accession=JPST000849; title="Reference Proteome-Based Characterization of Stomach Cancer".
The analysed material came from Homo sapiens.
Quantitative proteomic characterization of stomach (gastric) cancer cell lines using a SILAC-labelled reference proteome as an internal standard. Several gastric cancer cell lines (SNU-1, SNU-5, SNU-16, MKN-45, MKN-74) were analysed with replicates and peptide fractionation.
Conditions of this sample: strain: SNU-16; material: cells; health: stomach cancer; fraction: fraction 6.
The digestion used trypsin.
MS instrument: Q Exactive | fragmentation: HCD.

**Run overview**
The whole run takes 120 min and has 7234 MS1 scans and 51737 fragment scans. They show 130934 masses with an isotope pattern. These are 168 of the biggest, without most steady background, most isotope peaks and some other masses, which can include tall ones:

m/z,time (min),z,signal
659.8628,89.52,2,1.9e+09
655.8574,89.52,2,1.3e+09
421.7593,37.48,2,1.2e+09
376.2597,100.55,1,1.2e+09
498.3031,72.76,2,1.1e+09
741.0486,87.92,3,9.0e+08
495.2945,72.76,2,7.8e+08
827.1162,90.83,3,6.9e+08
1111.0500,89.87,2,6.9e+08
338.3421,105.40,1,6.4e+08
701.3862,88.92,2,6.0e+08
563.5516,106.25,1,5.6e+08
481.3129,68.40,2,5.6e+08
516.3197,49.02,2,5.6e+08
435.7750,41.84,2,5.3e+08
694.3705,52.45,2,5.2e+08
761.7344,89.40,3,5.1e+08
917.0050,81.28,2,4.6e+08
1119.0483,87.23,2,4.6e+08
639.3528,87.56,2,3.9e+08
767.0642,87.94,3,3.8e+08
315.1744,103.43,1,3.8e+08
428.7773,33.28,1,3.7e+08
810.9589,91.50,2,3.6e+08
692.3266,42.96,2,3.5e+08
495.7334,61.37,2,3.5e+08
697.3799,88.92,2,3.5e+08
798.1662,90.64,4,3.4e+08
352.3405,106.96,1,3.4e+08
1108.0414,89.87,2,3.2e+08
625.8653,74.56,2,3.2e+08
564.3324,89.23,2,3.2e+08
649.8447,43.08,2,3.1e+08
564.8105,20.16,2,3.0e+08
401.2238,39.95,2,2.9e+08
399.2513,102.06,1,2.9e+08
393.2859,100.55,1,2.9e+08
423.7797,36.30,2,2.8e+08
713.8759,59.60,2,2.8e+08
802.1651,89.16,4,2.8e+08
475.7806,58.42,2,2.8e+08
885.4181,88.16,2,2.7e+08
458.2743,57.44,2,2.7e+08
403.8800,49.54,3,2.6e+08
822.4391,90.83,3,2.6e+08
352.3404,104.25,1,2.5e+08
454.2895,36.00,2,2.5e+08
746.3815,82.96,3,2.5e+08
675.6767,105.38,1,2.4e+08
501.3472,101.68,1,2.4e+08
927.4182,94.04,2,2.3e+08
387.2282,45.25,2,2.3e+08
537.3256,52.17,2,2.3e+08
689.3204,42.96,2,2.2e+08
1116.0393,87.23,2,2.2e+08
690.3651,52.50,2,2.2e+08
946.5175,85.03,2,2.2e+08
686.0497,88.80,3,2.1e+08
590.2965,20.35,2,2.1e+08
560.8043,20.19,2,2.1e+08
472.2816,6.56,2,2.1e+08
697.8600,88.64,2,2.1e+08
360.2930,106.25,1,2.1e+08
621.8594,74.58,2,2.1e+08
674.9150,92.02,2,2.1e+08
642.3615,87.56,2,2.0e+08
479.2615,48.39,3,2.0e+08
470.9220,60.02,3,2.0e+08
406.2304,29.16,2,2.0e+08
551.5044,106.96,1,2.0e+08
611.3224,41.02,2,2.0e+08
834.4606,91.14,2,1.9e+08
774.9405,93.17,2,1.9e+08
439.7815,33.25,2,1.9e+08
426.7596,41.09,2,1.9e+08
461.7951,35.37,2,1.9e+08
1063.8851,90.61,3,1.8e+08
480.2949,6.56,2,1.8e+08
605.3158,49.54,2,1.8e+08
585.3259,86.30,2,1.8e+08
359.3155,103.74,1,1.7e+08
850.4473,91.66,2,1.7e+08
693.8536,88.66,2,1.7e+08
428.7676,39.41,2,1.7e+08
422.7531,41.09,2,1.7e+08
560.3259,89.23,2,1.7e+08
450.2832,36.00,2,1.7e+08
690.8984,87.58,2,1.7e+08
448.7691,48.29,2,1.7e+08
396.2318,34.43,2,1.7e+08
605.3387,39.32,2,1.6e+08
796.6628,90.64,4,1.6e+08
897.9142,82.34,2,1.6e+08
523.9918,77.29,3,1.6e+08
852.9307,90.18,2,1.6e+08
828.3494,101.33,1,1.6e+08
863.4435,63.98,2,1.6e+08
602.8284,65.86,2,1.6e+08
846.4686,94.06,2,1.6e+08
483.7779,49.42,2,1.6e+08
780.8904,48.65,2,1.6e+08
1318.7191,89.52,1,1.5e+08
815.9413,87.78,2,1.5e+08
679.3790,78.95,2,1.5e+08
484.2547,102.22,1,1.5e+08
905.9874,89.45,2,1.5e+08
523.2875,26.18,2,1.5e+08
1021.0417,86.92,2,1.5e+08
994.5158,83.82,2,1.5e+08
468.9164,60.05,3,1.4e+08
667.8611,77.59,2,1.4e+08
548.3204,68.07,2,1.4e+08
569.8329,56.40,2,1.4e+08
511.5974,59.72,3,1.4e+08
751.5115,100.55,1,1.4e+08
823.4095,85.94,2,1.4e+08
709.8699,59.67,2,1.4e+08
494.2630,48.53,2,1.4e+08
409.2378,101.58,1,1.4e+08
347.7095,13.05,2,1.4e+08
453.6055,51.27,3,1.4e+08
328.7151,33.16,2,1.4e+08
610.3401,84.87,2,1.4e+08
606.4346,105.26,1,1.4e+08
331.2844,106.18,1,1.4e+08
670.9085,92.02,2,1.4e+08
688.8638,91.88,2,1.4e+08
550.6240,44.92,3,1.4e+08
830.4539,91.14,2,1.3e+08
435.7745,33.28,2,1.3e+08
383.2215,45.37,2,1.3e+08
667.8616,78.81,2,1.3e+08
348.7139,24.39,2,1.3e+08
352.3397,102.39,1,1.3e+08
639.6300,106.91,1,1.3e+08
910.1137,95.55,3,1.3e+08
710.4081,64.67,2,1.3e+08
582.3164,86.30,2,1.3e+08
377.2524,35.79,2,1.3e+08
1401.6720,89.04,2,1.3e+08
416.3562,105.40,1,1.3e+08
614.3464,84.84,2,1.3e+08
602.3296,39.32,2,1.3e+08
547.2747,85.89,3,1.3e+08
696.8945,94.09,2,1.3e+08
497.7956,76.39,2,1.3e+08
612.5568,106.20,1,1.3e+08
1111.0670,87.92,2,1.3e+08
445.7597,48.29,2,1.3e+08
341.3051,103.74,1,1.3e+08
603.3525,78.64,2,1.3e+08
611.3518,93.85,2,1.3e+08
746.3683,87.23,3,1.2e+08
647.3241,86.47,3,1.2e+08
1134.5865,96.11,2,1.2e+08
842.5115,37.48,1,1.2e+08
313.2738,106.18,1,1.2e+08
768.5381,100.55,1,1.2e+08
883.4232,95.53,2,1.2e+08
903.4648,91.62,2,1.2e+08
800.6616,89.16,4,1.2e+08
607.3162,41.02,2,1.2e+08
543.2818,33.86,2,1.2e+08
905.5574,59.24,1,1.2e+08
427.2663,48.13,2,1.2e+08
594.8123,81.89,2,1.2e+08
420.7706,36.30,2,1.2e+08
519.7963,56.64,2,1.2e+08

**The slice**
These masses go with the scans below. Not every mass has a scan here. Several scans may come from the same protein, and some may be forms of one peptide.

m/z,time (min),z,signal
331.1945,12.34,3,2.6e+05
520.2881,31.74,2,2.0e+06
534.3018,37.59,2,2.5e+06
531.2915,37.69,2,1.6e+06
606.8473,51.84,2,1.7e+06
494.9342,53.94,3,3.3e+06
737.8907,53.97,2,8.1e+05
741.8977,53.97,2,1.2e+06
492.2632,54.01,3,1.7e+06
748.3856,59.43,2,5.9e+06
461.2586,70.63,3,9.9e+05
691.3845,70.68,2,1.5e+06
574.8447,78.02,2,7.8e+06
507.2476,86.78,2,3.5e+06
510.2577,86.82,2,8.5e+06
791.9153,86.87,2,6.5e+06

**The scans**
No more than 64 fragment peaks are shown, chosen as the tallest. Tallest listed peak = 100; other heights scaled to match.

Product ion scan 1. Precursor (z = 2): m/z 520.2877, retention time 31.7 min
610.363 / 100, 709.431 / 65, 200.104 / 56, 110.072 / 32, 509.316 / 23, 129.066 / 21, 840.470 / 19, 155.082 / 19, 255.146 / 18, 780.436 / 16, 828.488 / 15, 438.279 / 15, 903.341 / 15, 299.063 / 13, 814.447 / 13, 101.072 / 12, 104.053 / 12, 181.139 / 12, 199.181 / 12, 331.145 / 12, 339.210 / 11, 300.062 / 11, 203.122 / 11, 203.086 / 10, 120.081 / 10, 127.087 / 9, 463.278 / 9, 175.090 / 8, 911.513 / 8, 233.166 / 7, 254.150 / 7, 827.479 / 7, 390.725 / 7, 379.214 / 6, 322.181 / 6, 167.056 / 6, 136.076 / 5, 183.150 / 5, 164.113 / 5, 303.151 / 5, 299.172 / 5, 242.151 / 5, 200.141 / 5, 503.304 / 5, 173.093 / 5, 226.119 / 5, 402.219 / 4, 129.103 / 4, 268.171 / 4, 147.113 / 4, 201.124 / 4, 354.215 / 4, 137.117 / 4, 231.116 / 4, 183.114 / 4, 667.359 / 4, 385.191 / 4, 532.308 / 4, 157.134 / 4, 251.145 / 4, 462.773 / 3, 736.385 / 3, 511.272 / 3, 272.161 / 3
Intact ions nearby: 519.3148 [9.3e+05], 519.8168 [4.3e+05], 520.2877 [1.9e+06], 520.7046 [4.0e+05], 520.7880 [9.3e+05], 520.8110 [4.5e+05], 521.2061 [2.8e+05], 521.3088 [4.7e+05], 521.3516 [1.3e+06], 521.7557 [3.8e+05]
Fragment ions: 181.139 y1 +R[+6.0201]; 268.171 y2 +S; 339.210 y3 +A; 438.279 y4 +V; 509.316 y5 +A; 610.363 y6 +T; 709.431 y7 +V; 840.470 y8 +M; 911.513 y9 +A; 129.066 b2 +GA; 200.104 b3 +A; 331.145 b4 +M; 164.113 y1-17; 251.145 y2-17; 322.181 y3-17; 101.072 a2; 303.151 a4; 155.082 internal-TA-18; 173.093 internal-TA; 175.090 internal-AM-28; 183.114 internal-VT-18; 201.124 internal-VT; 203.086 internal-AM; 203.122 internal-MV-28; 231.116 internal-MV; 242.151 internal-AVA; 254.150 internal-VTA-18; 272.161 internal-VTA; 104.053 M immonium
Peptide candidates:
* GAAMVTAVASR[+6.0201] (99%)

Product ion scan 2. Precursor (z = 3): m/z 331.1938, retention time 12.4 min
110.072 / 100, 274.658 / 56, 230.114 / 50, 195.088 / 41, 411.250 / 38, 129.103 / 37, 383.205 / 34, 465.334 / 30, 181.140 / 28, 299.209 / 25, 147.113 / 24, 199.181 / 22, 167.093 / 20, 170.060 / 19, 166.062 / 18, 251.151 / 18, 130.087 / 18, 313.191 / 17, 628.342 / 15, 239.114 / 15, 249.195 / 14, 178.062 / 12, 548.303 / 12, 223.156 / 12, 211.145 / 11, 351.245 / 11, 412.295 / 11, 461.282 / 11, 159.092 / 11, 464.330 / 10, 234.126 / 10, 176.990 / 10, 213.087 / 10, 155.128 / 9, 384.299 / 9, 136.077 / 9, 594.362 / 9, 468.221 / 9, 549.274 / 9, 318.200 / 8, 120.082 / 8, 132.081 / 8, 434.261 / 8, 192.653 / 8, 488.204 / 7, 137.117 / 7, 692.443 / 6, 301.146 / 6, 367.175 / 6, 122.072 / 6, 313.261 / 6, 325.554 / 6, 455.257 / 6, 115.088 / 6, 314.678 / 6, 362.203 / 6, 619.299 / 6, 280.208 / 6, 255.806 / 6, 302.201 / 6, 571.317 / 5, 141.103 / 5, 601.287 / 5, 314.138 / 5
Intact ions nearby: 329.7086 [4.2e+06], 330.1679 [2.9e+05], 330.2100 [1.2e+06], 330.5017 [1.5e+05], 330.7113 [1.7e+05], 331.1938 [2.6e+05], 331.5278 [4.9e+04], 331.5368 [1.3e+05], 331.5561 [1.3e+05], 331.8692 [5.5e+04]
Fragment ions: 147.113 y1 +K; 434.261 y4 +SSL; 571.317 y5 +H; 628.342 y6 +G; 314.678 y6^2; 383.205 y7^2 +H; 255.806 y7^3; 129.103 y1-18; 130.087 y1-17; 199.181 a2; 110.072 H immonium
Peptide candidates:
* LLHGHSSLK (98%)

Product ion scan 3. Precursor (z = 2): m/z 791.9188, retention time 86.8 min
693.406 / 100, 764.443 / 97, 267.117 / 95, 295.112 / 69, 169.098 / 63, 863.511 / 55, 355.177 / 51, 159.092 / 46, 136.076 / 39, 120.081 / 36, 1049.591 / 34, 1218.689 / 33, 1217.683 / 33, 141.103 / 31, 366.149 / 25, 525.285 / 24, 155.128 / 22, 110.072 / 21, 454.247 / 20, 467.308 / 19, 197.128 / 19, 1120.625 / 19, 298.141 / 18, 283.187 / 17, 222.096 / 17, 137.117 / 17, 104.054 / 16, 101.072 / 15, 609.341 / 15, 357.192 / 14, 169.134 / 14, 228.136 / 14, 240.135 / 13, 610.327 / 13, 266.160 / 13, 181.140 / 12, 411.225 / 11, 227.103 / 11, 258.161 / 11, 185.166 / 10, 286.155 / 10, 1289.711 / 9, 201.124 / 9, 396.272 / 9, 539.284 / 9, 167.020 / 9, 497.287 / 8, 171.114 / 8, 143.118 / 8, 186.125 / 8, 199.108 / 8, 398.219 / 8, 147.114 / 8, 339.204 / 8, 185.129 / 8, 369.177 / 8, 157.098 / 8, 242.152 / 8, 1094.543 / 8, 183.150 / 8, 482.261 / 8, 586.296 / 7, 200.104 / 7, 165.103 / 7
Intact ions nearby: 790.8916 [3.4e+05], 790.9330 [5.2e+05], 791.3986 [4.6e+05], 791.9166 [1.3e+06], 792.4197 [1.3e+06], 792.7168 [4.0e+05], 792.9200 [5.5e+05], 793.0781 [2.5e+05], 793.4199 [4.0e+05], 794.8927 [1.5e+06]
Fragment ions: 155.128 y1 +K[+8.0142]; 283.187 y2 +Q; 396.272 y3 +L; 467.308 y4 +A; 693.406 y6 +PE; 764.443 y7 +A; 863.511 y8 +V; 1049.591 y9 +W; 1120.625 y10 +A; 1217.683 y11 +P; 609.341 y11^2; 295.112 b2 +MY; 366.149 b3 +A; 137.117 y1-18; 266.160 y2-17; 267.117 a2; 141.103 internal-AP-28; 143.118 internal-VA-28; 169.098 internal-AP; 171.114 internal-VA; 185.129 internal-AL; 199.108 internal-PE-28; 227.103 internal-PE; 240.135 internal-APA; 242.152 internal-LQ; 258.161 internal-WV-28; 286.155 internal-WV; 298.141 internal-APE; 355.177 internal-PAW; 357.192 internal-AWV; 369.177 internal-APEA; 411.225 internal-PEAL; 454.247 internal-PAWV; 525.285 internal-PAWVA; 539.284 internal-PEALQ; 101.072 Q immonium; 104.054 M immonium; 136.076 Y immonium; 159.092 W immonium; 1218.689 y11 M+1
Peptide candidates:
* MYAPAWVAPEALQK[+8.0142] (99%)

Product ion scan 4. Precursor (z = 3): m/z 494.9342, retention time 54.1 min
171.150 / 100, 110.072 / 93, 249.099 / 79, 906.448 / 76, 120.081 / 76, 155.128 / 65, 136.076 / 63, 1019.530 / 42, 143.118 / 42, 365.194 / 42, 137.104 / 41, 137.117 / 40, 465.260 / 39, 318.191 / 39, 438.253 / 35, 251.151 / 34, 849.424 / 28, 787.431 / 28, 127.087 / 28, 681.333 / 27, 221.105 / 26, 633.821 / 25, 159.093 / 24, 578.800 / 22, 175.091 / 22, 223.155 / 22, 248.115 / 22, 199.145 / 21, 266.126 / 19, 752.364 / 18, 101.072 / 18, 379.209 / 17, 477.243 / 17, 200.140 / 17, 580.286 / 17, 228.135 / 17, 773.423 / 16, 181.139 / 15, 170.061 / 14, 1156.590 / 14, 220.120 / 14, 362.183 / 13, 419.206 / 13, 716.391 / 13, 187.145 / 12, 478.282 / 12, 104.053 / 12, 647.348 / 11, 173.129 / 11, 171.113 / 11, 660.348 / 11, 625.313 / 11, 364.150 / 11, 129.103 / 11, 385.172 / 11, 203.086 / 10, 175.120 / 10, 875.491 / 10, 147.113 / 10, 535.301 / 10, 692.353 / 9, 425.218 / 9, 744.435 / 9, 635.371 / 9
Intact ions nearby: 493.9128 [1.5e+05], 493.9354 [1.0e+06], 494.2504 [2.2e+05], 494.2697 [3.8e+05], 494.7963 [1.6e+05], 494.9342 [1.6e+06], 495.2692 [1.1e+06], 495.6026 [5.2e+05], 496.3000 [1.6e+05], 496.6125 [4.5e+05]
Fragment ions: 155.128 y1 +K[+8.0142]; 318.191 y2 +Y; 465.260 y3 +F; 580.286 y4 +D; 681.333 y5 +T; 752.364 y6 +A; 849.424 y7 +P; 425.218 y7^2; 906.448 y8 +G; 1019.530 y9 +L; 1156.590 y10 +H; 578.800 y10^2; 692.353 y12^2 +VQ; 199.145 b2 +VV; 137.117 y1-18; 633.821 y11-18^2; 171.150 a2; 143.118 internal-LG-28; 171.113 internal-LG; 200.140 internal-VQ-28; 223.155 internal-HL-28; 228.135 internal-VQ; 251.151 internal-HL; 266.126 internal-QH; 364.150 internal-TDF; 365.194 internal-VQH; 379.209 internal-QHL; 385.172 internal-PATD; 478.282 internal-VQHL; 101.072 Q immonium; 110.072 H immonium; 120.081 F immonium; 136.076 Y immonium
Peptide candidates:
* VVQHLGPATDFYK[+8.0142] (99%)

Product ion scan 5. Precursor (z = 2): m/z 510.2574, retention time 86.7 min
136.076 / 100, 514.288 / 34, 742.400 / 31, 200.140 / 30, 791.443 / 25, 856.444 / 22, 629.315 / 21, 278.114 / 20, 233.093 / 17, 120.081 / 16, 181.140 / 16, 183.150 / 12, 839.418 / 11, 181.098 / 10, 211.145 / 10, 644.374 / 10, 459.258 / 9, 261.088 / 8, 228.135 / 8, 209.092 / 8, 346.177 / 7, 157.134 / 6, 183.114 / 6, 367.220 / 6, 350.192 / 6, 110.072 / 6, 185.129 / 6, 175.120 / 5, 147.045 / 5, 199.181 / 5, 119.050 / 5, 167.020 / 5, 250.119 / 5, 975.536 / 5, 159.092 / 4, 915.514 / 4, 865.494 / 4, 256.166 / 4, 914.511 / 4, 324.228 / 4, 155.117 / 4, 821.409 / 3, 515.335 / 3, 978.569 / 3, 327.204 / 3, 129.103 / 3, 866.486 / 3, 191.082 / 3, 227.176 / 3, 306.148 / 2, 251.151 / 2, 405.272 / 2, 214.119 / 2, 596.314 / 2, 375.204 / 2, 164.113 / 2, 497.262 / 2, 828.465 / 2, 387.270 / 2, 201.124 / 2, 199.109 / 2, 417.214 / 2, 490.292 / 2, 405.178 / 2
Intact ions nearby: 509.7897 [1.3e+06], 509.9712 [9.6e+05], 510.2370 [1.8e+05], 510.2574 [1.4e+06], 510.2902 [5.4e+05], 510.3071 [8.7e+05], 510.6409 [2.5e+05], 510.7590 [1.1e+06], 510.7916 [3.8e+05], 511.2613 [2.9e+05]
Fragment ions: 181.140 y1 +R[+6.0201]; 367.220 y2 +W; 514.288 y3 +F; 629.315 y4 +D; 742.400 y5 +L; 856.444 y6 +N; 278.114 b2 +YN; 164.113 y1-17; 350.192 y2-17; 497.262 y3-17; 839.418 y6-17; 261.088 b2-17; 250.119 a2; 200.140 internal-NL-28; 228.135 internal-NL; 120.081 F immonium; 136.076 Y immonium; 159.092 W immonium
Peptide candidates:
* YNLDFWR[+6.0201] (99%)

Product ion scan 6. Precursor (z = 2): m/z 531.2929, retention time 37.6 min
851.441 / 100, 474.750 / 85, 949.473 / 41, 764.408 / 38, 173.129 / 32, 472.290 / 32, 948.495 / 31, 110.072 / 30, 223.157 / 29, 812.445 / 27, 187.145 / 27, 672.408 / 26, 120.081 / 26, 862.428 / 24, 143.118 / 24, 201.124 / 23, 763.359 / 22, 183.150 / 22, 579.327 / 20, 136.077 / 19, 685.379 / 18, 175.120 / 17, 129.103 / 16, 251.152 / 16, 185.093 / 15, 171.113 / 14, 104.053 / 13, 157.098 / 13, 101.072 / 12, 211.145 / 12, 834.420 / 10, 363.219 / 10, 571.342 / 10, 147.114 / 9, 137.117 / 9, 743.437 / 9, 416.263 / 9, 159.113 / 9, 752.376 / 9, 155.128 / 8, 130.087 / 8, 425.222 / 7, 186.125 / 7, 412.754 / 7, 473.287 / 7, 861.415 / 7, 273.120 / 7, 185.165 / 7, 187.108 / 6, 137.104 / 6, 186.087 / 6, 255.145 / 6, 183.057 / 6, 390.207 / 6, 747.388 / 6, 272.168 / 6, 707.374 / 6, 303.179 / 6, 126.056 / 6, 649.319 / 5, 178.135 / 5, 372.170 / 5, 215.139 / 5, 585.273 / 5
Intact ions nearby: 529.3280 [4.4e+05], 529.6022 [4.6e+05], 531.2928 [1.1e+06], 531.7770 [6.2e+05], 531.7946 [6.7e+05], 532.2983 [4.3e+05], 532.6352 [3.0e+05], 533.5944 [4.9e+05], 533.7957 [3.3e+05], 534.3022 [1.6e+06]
Fragment ions: 175.120 y1 +R; 303.179 y2 +Q; 416.263 y3 +L; 579.327 y4 +Y; 764.408 y6 +GQ; 851.441 y7 +S; 948.495 y8 +P; 474.750 y8^2; 211.145 b2 +LP; 747.388 y6-17; 834.420 y7-17; 183.150 a2; 273.120 internal-SGQ; 101.072 Q immonium; 136.077 Y immonium
Peptide candidates:
* LPSGQYLQR (99%)
Likely interfering peptide: LSVNSHFMK, 2+, precursor 531.77. Ions: 147.114 y1; 201.124 b2; 425.222 y3; 649.319 y5; 763.359 y6; 862.428 y7

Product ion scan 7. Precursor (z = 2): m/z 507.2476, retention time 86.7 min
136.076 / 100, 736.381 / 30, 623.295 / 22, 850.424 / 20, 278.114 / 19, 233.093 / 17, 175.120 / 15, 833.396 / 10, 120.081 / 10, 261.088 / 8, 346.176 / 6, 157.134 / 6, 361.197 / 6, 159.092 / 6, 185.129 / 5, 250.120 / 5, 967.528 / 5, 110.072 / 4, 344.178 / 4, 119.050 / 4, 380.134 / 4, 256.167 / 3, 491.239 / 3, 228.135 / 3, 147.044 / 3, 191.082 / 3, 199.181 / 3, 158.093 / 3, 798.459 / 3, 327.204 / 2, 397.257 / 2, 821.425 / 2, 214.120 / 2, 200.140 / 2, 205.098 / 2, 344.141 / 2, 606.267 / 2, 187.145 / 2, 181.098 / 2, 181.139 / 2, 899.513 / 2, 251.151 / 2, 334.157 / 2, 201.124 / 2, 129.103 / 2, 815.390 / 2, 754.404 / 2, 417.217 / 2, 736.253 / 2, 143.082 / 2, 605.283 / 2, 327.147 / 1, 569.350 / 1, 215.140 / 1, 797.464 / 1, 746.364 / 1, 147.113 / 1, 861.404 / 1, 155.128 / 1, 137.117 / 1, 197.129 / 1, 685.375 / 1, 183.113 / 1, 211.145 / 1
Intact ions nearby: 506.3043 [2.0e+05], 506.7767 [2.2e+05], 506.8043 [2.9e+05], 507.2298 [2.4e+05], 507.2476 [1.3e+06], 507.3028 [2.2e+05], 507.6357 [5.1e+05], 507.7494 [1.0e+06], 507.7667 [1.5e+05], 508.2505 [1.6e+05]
Compared with scan 5, this peptide measures about 6.02 Da lighter. Recurring here: that scan's b2. Shifted by that mass: that scan's y1 to 175.120, y2 to 361.197, y4 to 623.295, y5 to 736.381, y6 to 850.424.
Fragment ions: 175.120 y1 +R; 361.197 y2 +W; 623.295 y4 +DF; 736.381 y5 +L; 850.424 y6 +N; 278.114 b2 +YN; 158.093 y1-17; 491.239 y3-17; 605.283 y4-18; 606.267 y4-17; 833.396 y6-17; 261.088 b2-17; 250.120 a2; 200.140 internal-NL-28; 228.135 internal-NL; 334.157 internal-FW; 120.081 F immonium; 136.076 Y immonium; 159.092 W immonium
Peptide candidates:
* YNLDFWR (98%)

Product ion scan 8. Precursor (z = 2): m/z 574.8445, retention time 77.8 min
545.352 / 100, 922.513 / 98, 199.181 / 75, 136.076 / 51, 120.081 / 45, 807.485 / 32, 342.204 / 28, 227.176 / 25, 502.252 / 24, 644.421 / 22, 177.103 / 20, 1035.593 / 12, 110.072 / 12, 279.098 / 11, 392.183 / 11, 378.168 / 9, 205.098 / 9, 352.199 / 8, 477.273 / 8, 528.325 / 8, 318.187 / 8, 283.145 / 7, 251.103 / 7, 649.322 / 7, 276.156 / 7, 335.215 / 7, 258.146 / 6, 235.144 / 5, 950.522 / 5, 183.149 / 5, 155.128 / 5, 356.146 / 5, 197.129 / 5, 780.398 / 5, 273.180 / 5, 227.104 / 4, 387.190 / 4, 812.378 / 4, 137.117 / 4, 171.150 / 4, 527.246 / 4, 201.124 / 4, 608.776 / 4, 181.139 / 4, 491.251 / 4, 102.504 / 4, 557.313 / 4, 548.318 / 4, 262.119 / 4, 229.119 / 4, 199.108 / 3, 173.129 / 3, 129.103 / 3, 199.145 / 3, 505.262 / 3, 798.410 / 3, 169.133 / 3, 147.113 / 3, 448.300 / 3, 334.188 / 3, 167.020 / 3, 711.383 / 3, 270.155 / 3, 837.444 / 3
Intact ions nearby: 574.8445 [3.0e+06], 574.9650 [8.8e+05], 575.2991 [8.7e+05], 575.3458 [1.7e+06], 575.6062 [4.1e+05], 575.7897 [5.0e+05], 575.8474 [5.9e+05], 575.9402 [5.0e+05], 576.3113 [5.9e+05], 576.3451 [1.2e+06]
Fragment ions: 181.139 y1 +R[+6.0201]; 335.215 y3 +GP; 448.300 y4 +I; 545.352 y5 +P; 273.180 y5^2; 644.421 y6 +V; 807.485 y7 +Y; 922.513 y8 +D; 1035.593 y9 +L; 227.176 b2 +LL; 342.204 b3 +D; 505.262 b4 +Y; 318.187 y3-17; 528.325 y5-17; 199.181 a2; 477.273 a4; 169.133 internal-VP-28; 197.129 internal-VP; 201.124 internal-LD-28; 229.119 internal-LD; 251.103 internal-DY-28; 279.098 internal-DY; 378.168 internal-DYV; 392.183 internal-LDY; 491.251 internal-LDYV; 136.076 Y immonium
Peptide candidates:
* LLDYVPIGPR[+6.0201] (99%)

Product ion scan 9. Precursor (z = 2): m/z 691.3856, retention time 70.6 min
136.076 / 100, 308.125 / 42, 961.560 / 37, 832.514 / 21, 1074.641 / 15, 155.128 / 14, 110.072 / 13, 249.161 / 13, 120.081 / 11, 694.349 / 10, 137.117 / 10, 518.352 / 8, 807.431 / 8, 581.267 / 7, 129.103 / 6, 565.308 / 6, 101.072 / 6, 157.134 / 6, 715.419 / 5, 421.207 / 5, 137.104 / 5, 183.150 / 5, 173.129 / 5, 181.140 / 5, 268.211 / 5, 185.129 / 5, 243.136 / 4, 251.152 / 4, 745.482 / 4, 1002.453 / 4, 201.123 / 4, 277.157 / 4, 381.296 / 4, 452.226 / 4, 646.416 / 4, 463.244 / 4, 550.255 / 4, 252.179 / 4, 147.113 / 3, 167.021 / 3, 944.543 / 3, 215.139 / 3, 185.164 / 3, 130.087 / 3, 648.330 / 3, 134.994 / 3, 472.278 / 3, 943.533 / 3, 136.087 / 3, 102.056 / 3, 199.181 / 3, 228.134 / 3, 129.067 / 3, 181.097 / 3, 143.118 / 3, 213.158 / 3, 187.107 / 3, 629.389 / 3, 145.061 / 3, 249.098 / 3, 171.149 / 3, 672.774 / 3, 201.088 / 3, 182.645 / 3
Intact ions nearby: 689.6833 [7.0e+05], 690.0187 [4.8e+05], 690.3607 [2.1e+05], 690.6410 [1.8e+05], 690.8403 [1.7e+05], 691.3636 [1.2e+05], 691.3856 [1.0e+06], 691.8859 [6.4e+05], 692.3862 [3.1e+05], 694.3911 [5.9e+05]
Fragment ions: 155.128 y1 +K[+8.0142]; 268.211 y2 +L; 381.296 y3 +I; 518.352 y4 +H; 646.416 y5 +Q; 745.482 y6 +V; 832.514 y7 +S; 961.560 y8 +E; 1074.641 y9 +I; 145.061 b2 +SG; 308.125 b3 +Y; 421.207 b4 +I; 550.255 b5 +E; 137.117 y1-18; 629.389 y5-17; 472.278 y8-18^2; 187.107 internal-SV; 215.139 internal-IE-28; 228.134 internal-VQ; 243.136 internal-IE; 249.161 internal-YI-28; 251.152 internal-HI; 277.157 internal-YI; 452.226 internal-SVQH; 101.072 Q immonium; 102.056 E immonium; 110.072 H immonium; 136.076 Y immonium
Peptide candidates:
* SGYIESVQHILK[+8.0142] (99%)

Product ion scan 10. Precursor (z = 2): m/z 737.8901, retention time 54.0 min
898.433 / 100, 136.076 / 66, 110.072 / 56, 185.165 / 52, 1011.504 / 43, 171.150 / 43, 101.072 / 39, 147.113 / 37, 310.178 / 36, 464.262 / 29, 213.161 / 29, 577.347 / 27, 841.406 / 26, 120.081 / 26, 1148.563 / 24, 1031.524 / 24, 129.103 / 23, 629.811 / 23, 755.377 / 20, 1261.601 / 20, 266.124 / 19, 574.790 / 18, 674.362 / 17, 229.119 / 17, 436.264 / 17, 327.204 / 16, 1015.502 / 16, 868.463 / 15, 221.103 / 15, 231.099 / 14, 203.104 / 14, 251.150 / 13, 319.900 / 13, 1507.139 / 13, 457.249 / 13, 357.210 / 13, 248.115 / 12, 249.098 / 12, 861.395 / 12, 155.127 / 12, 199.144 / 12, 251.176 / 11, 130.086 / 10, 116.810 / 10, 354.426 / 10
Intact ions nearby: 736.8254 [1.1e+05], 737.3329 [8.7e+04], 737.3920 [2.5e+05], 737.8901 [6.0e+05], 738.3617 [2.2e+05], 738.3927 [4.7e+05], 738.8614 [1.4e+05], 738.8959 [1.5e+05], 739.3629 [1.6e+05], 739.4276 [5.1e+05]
Relative to scan 4, this peptide measures about 8.02 Da lighter. The peaks in common include scan 4's b2. Shifted by that mass: scan 4's y1 to 147.113, y2 to 310.178, y3 to 457.249, y7 to 841.406, y8 to 898.433.
Fragment ions: 147.113 y1 +K; 310.178 y2 +Y; 457.249 y3 +F; 841.406 y7; 898.433 y8 +G; 1011.504 y9 +L; 1148.563 y10 +H; 574.790 y10^2; 199.144 b2 +VV; 327.204 b3 +Q; 464.262 b4 +H; 577.347 b5 +L; 129.103 y1-18; 130.086 y1-17; 629.811 y11-18^2; 357.210 b7-18^2; 171.150 a2; 436.264 a4; 251.150 internal-HL; 266.124 internal-QH; 101.072 Q immonium; 110.072 H immonium; 120.081 F immonium; 136.076 Y immonium
Peptide candidates:
* VVQHLGPATDFYK (99%)

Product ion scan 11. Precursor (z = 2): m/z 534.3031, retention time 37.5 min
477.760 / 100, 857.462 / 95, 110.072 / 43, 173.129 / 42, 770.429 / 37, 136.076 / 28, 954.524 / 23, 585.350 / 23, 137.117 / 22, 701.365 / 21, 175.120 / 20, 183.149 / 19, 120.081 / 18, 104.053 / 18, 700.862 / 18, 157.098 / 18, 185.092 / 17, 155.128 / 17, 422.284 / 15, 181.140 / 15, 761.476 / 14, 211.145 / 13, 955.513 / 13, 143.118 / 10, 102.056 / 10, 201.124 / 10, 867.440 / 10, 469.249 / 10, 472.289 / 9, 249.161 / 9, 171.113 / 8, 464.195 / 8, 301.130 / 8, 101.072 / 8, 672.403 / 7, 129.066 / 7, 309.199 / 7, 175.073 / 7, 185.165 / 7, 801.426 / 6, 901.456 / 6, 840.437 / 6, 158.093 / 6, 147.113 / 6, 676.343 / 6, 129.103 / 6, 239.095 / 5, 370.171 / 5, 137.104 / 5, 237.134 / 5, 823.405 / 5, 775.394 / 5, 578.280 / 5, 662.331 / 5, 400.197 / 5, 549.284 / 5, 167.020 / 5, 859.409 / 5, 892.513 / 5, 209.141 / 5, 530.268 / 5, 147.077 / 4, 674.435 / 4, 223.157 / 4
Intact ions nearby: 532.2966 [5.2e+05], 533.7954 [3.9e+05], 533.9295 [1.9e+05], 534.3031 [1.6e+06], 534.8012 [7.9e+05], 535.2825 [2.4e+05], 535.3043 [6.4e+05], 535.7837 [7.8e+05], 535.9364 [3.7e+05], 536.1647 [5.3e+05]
Relative to scan 6, the neutral mass is about 6.02 Da heavier. Shared peaks include scan 6's b2. Moved by the same mass: that scan's y1 to 181.140, y2 to 309.199, y3 to 422.284, y4 to 585.350, y6 to 770.429.
Fragment ions: 181.140 y1 +R[+6.0201]; 309.199 y2 +Q; 422.284 y3 +L; 585.350 y4 +Y; 770.429 y6 +GQ; 857.462 y7 +S; 477.760 y8^2 +P; 211.145 b2 +LP; 840.437 y7-17; 469.249 y8-17^2; 183.149 a2; 157.098 internal-PS-28; 185.092 internal-PS; 101.072 Q immonium; 136.076 Y immonium
Peptide candidates:
* LPSGQYLQR[+6.0201] (99%)

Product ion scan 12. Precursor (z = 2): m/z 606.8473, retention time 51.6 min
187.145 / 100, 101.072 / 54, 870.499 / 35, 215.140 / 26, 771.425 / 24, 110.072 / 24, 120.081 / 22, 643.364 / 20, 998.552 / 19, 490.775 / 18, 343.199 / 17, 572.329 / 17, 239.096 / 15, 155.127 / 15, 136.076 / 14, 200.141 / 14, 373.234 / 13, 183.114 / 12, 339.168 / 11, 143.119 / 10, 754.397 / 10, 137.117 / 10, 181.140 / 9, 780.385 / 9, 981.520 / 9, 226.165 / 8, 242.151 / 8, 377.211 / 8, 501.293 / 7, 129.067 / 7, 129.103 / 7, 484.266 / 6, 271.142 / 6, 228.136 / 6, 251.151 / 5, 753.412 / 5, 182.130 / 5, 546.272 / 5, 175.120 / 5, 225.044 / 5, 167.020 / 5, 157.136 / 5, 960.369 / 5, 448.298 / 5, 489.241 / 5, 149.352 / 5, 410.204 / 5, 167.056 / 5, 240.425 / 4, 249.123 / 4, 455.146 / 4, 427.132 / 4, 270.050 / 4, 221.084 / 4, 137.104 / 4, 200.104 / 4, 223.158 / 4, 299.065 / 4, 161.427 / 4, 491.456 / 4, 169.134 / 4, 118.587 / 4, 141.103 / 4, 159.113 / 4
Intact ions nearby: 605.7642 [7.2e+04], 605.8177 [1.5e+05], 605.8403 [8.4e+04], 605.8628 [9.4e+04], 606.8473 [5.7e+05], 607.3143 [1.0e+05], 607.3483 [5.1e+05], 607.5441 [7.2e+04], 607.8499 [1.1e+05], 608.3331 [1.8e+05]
Fragment ions: 155.127 y1 +K[+8.0142]; 226.165 y2 +A; 373.234 y3 +F; 501.293 y4 +Q; 572.329 y5 +A; 643.364 y6 +A; 771.425 y7 +Q; 870.499 y8 +V; 998.552 y9 +Q; 215.140 b2 +TL; 343.199 b3 +Q; 137.117 y1-18; 484.266 y4-17; 754.397 y7-17; 981.520 y9-17; 187.145 a2; 200.104 internal-QA; 200.141 internal-QV-28; 228.136 internal-QV; 242.151 internal-LQ; 271.142 internal-QAA; 101.072 Q immonium; 120.081 F immonium
Peptide candidates:
* TLQVQAAQFAK[+8.0142] (99%)

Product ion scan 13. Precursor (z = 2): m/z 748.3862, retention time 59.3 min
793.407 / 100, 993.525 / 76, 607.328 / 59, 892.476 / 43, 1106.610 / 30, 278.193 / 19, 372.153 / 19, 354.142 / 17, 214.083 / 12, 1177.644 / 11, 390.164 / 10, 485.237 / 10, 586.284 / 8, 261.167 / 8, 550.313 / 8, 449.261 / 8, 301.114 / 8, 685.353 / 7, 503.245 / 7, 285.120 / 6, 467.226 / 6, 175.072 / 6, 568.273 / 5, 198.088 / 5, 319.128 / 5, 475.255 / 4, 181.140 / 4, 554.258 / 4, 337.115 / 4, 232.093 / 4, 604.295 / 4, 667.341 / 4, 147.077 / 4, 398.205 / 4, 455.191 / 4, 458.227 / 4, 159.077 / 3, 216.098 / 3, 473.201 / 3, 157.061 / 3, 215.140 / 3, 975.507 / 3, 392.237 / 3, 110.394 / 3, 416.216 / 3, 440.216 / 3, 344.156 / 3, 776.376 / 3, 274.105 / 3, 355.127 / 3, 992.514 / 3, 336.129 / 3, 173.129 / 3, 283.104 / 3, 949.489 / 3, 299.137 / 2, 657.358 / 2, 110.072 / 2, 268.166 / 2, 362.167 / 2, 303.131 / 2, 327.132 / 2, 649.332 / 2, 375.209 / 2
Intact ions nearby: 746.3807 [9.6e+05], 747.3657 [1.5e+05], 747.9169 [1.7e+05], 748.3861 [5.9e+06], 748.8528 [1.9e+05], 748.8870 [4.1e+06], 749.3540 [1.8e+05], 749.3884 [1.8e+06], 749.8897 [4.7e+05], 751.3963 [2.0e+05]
Fragment ions: 181.140 y1 +R[+6.0201]; 278.193 y2 +P; 392.237 y3 +N; 449.261 y4 +G; 607.328 y6 +GT; 793.407 y7 +W; 892.476 y8 +V; 993.525 y9 +T; 1106.610 y10 +L; 1177.644 y11 +A; 175.072 b2 +SS; 232.093 b3 +G; 319.128 b4 +S; 390.164 b5 +A; 503.245 b6 +L; 604.295 b7 +T; 261.167 y2-17; 375.209 y3-17; 776.376 y7-17; 975.507 y9-18; 157.061 b2-18; 214.083 b3-18; 301.114 b4-18; 372.153 b5-18; 485.237 b6-18; 586.284 b7-18; 685.353 b8-18; 147.077 a2; 362.167 a5; 475.255 a6; 159.077 internal-SA; 198.088 internal-GSA-18; 215.140 internal-LT; 216.098 internal-GSA; 303.131 internal-SGSA
Peptide candidates:
* SSGSALTVWGTGNPR[+6.0201] (99%)

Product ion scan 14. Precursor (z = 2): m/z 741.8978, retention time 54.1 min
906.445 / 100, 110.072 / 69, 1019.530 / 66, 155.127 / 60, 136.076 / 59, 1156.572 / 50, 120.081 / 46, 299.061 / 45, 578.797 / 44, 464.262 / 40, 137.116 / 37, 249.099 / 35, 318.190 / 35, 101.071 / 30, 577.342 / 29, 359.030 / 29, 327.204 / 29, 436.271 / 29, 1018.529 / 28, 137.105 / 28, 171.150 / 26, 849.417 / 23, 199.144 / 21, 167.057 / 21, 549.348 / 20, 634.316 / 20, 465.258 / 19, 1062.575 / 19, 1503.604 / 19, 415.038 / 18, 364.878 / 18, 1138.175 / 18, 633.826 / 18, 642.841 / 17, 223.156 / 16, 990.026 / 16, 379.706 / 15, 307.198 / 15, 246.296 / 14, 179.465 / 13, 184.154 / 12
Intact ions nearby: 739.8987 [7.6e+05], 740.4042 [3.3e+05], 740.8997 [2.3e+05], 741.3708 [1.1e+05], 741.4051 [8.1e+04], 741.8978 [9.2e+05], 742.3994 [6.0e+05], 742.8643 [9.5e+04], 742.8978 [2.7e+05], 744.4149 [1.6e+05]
The same neutral mass as scan 4, at another charge and at about the same time. Shared peaks include that scan's b2, y1, y2, y3, y7, y8, y9 and y10^2.
Fragment ions: 155.127 y1 +K[+8.0142]; 318.190 y2 +Y; 465.258 y3 +F; 849.417 y7; 906.445 y8 +G; 1019.530 y9 +L; 578.797 y10^2 +H; 199.144 b2 +VV; 327.204 b3 +Q; 464.262 b4 +H; 577.342 b5 +L; 1018.529 b10; 137.116 y1-18; 633.826 y11-18^2; 634.316 y11-17^2; 171.150 a2; 549.348 a5; 101.071 Q immonium; 110.072 H immonium; 120.081 F immonium; 136.076 Y immonium
Peptide candidates:
* VVQHLGPATDFYK[+8.0142] (99%)

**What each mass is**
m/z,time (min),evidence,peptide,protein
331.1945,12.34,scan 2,LLHGHSSLK,LARS2
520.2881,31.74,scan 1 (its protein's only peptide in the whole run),GAAMVTAVASR[+6.0201],HKDC1 (rests on one peptide)
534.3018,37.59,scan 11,LPSGQYLQR[+6.0201],LARS2
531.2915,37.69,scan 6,LPSGQYLQR,LARS2
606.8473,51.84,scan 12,TLQVQAAQFAK[+8.0142],BLOC1S1
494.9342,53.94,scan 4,VVQHLGPATDFYK[+8.0142],SEC24B
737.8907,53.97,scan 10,VVQHLGPATDFYK,SEC24B
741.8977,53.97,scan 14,VVQHLGPATDFYK[+8.0142],SEC24B
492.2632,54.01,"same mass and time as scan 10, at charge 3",VVQHLGPATDFYK,SEC24B
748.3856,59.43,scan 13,SSGSALTVWGTGNPR[+6.0201],GFUS
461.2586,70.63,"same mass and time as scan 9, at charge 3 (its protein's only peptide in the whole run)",SGYIESVQHILK[+8.0142],MGME1 (rests on one peptide)
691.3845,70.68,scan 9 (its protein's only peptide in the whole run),SGYIESVQHILK[+8.0142],MGME1 (rests on one peptide)
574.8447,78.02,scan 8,LLDYVPIGPR[+6.0201],NSF
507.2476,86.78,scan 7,YNLDFWR,GFUS
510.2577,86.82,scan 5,YNLDFWR[+6.0201],GFUS
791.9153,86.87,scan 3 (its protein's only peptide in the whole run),MYAPAWVAPEALQK[+8.0142],ILK (rests on one peptide)

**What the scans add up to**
- Scans 2, 6 and 11: 2 peptides of Leucine--tRNA ligase, mitochondrial (LARS2, Q15031). These scans cover residues 320-328 and 606-614 of its 903 residues.
- Scans 5, 7 and 13: 2 peptides of GDP-L-fucose synthase (GFUS, Q13630). These scans cover residues 82-88 and 200-214 of its 321 residues.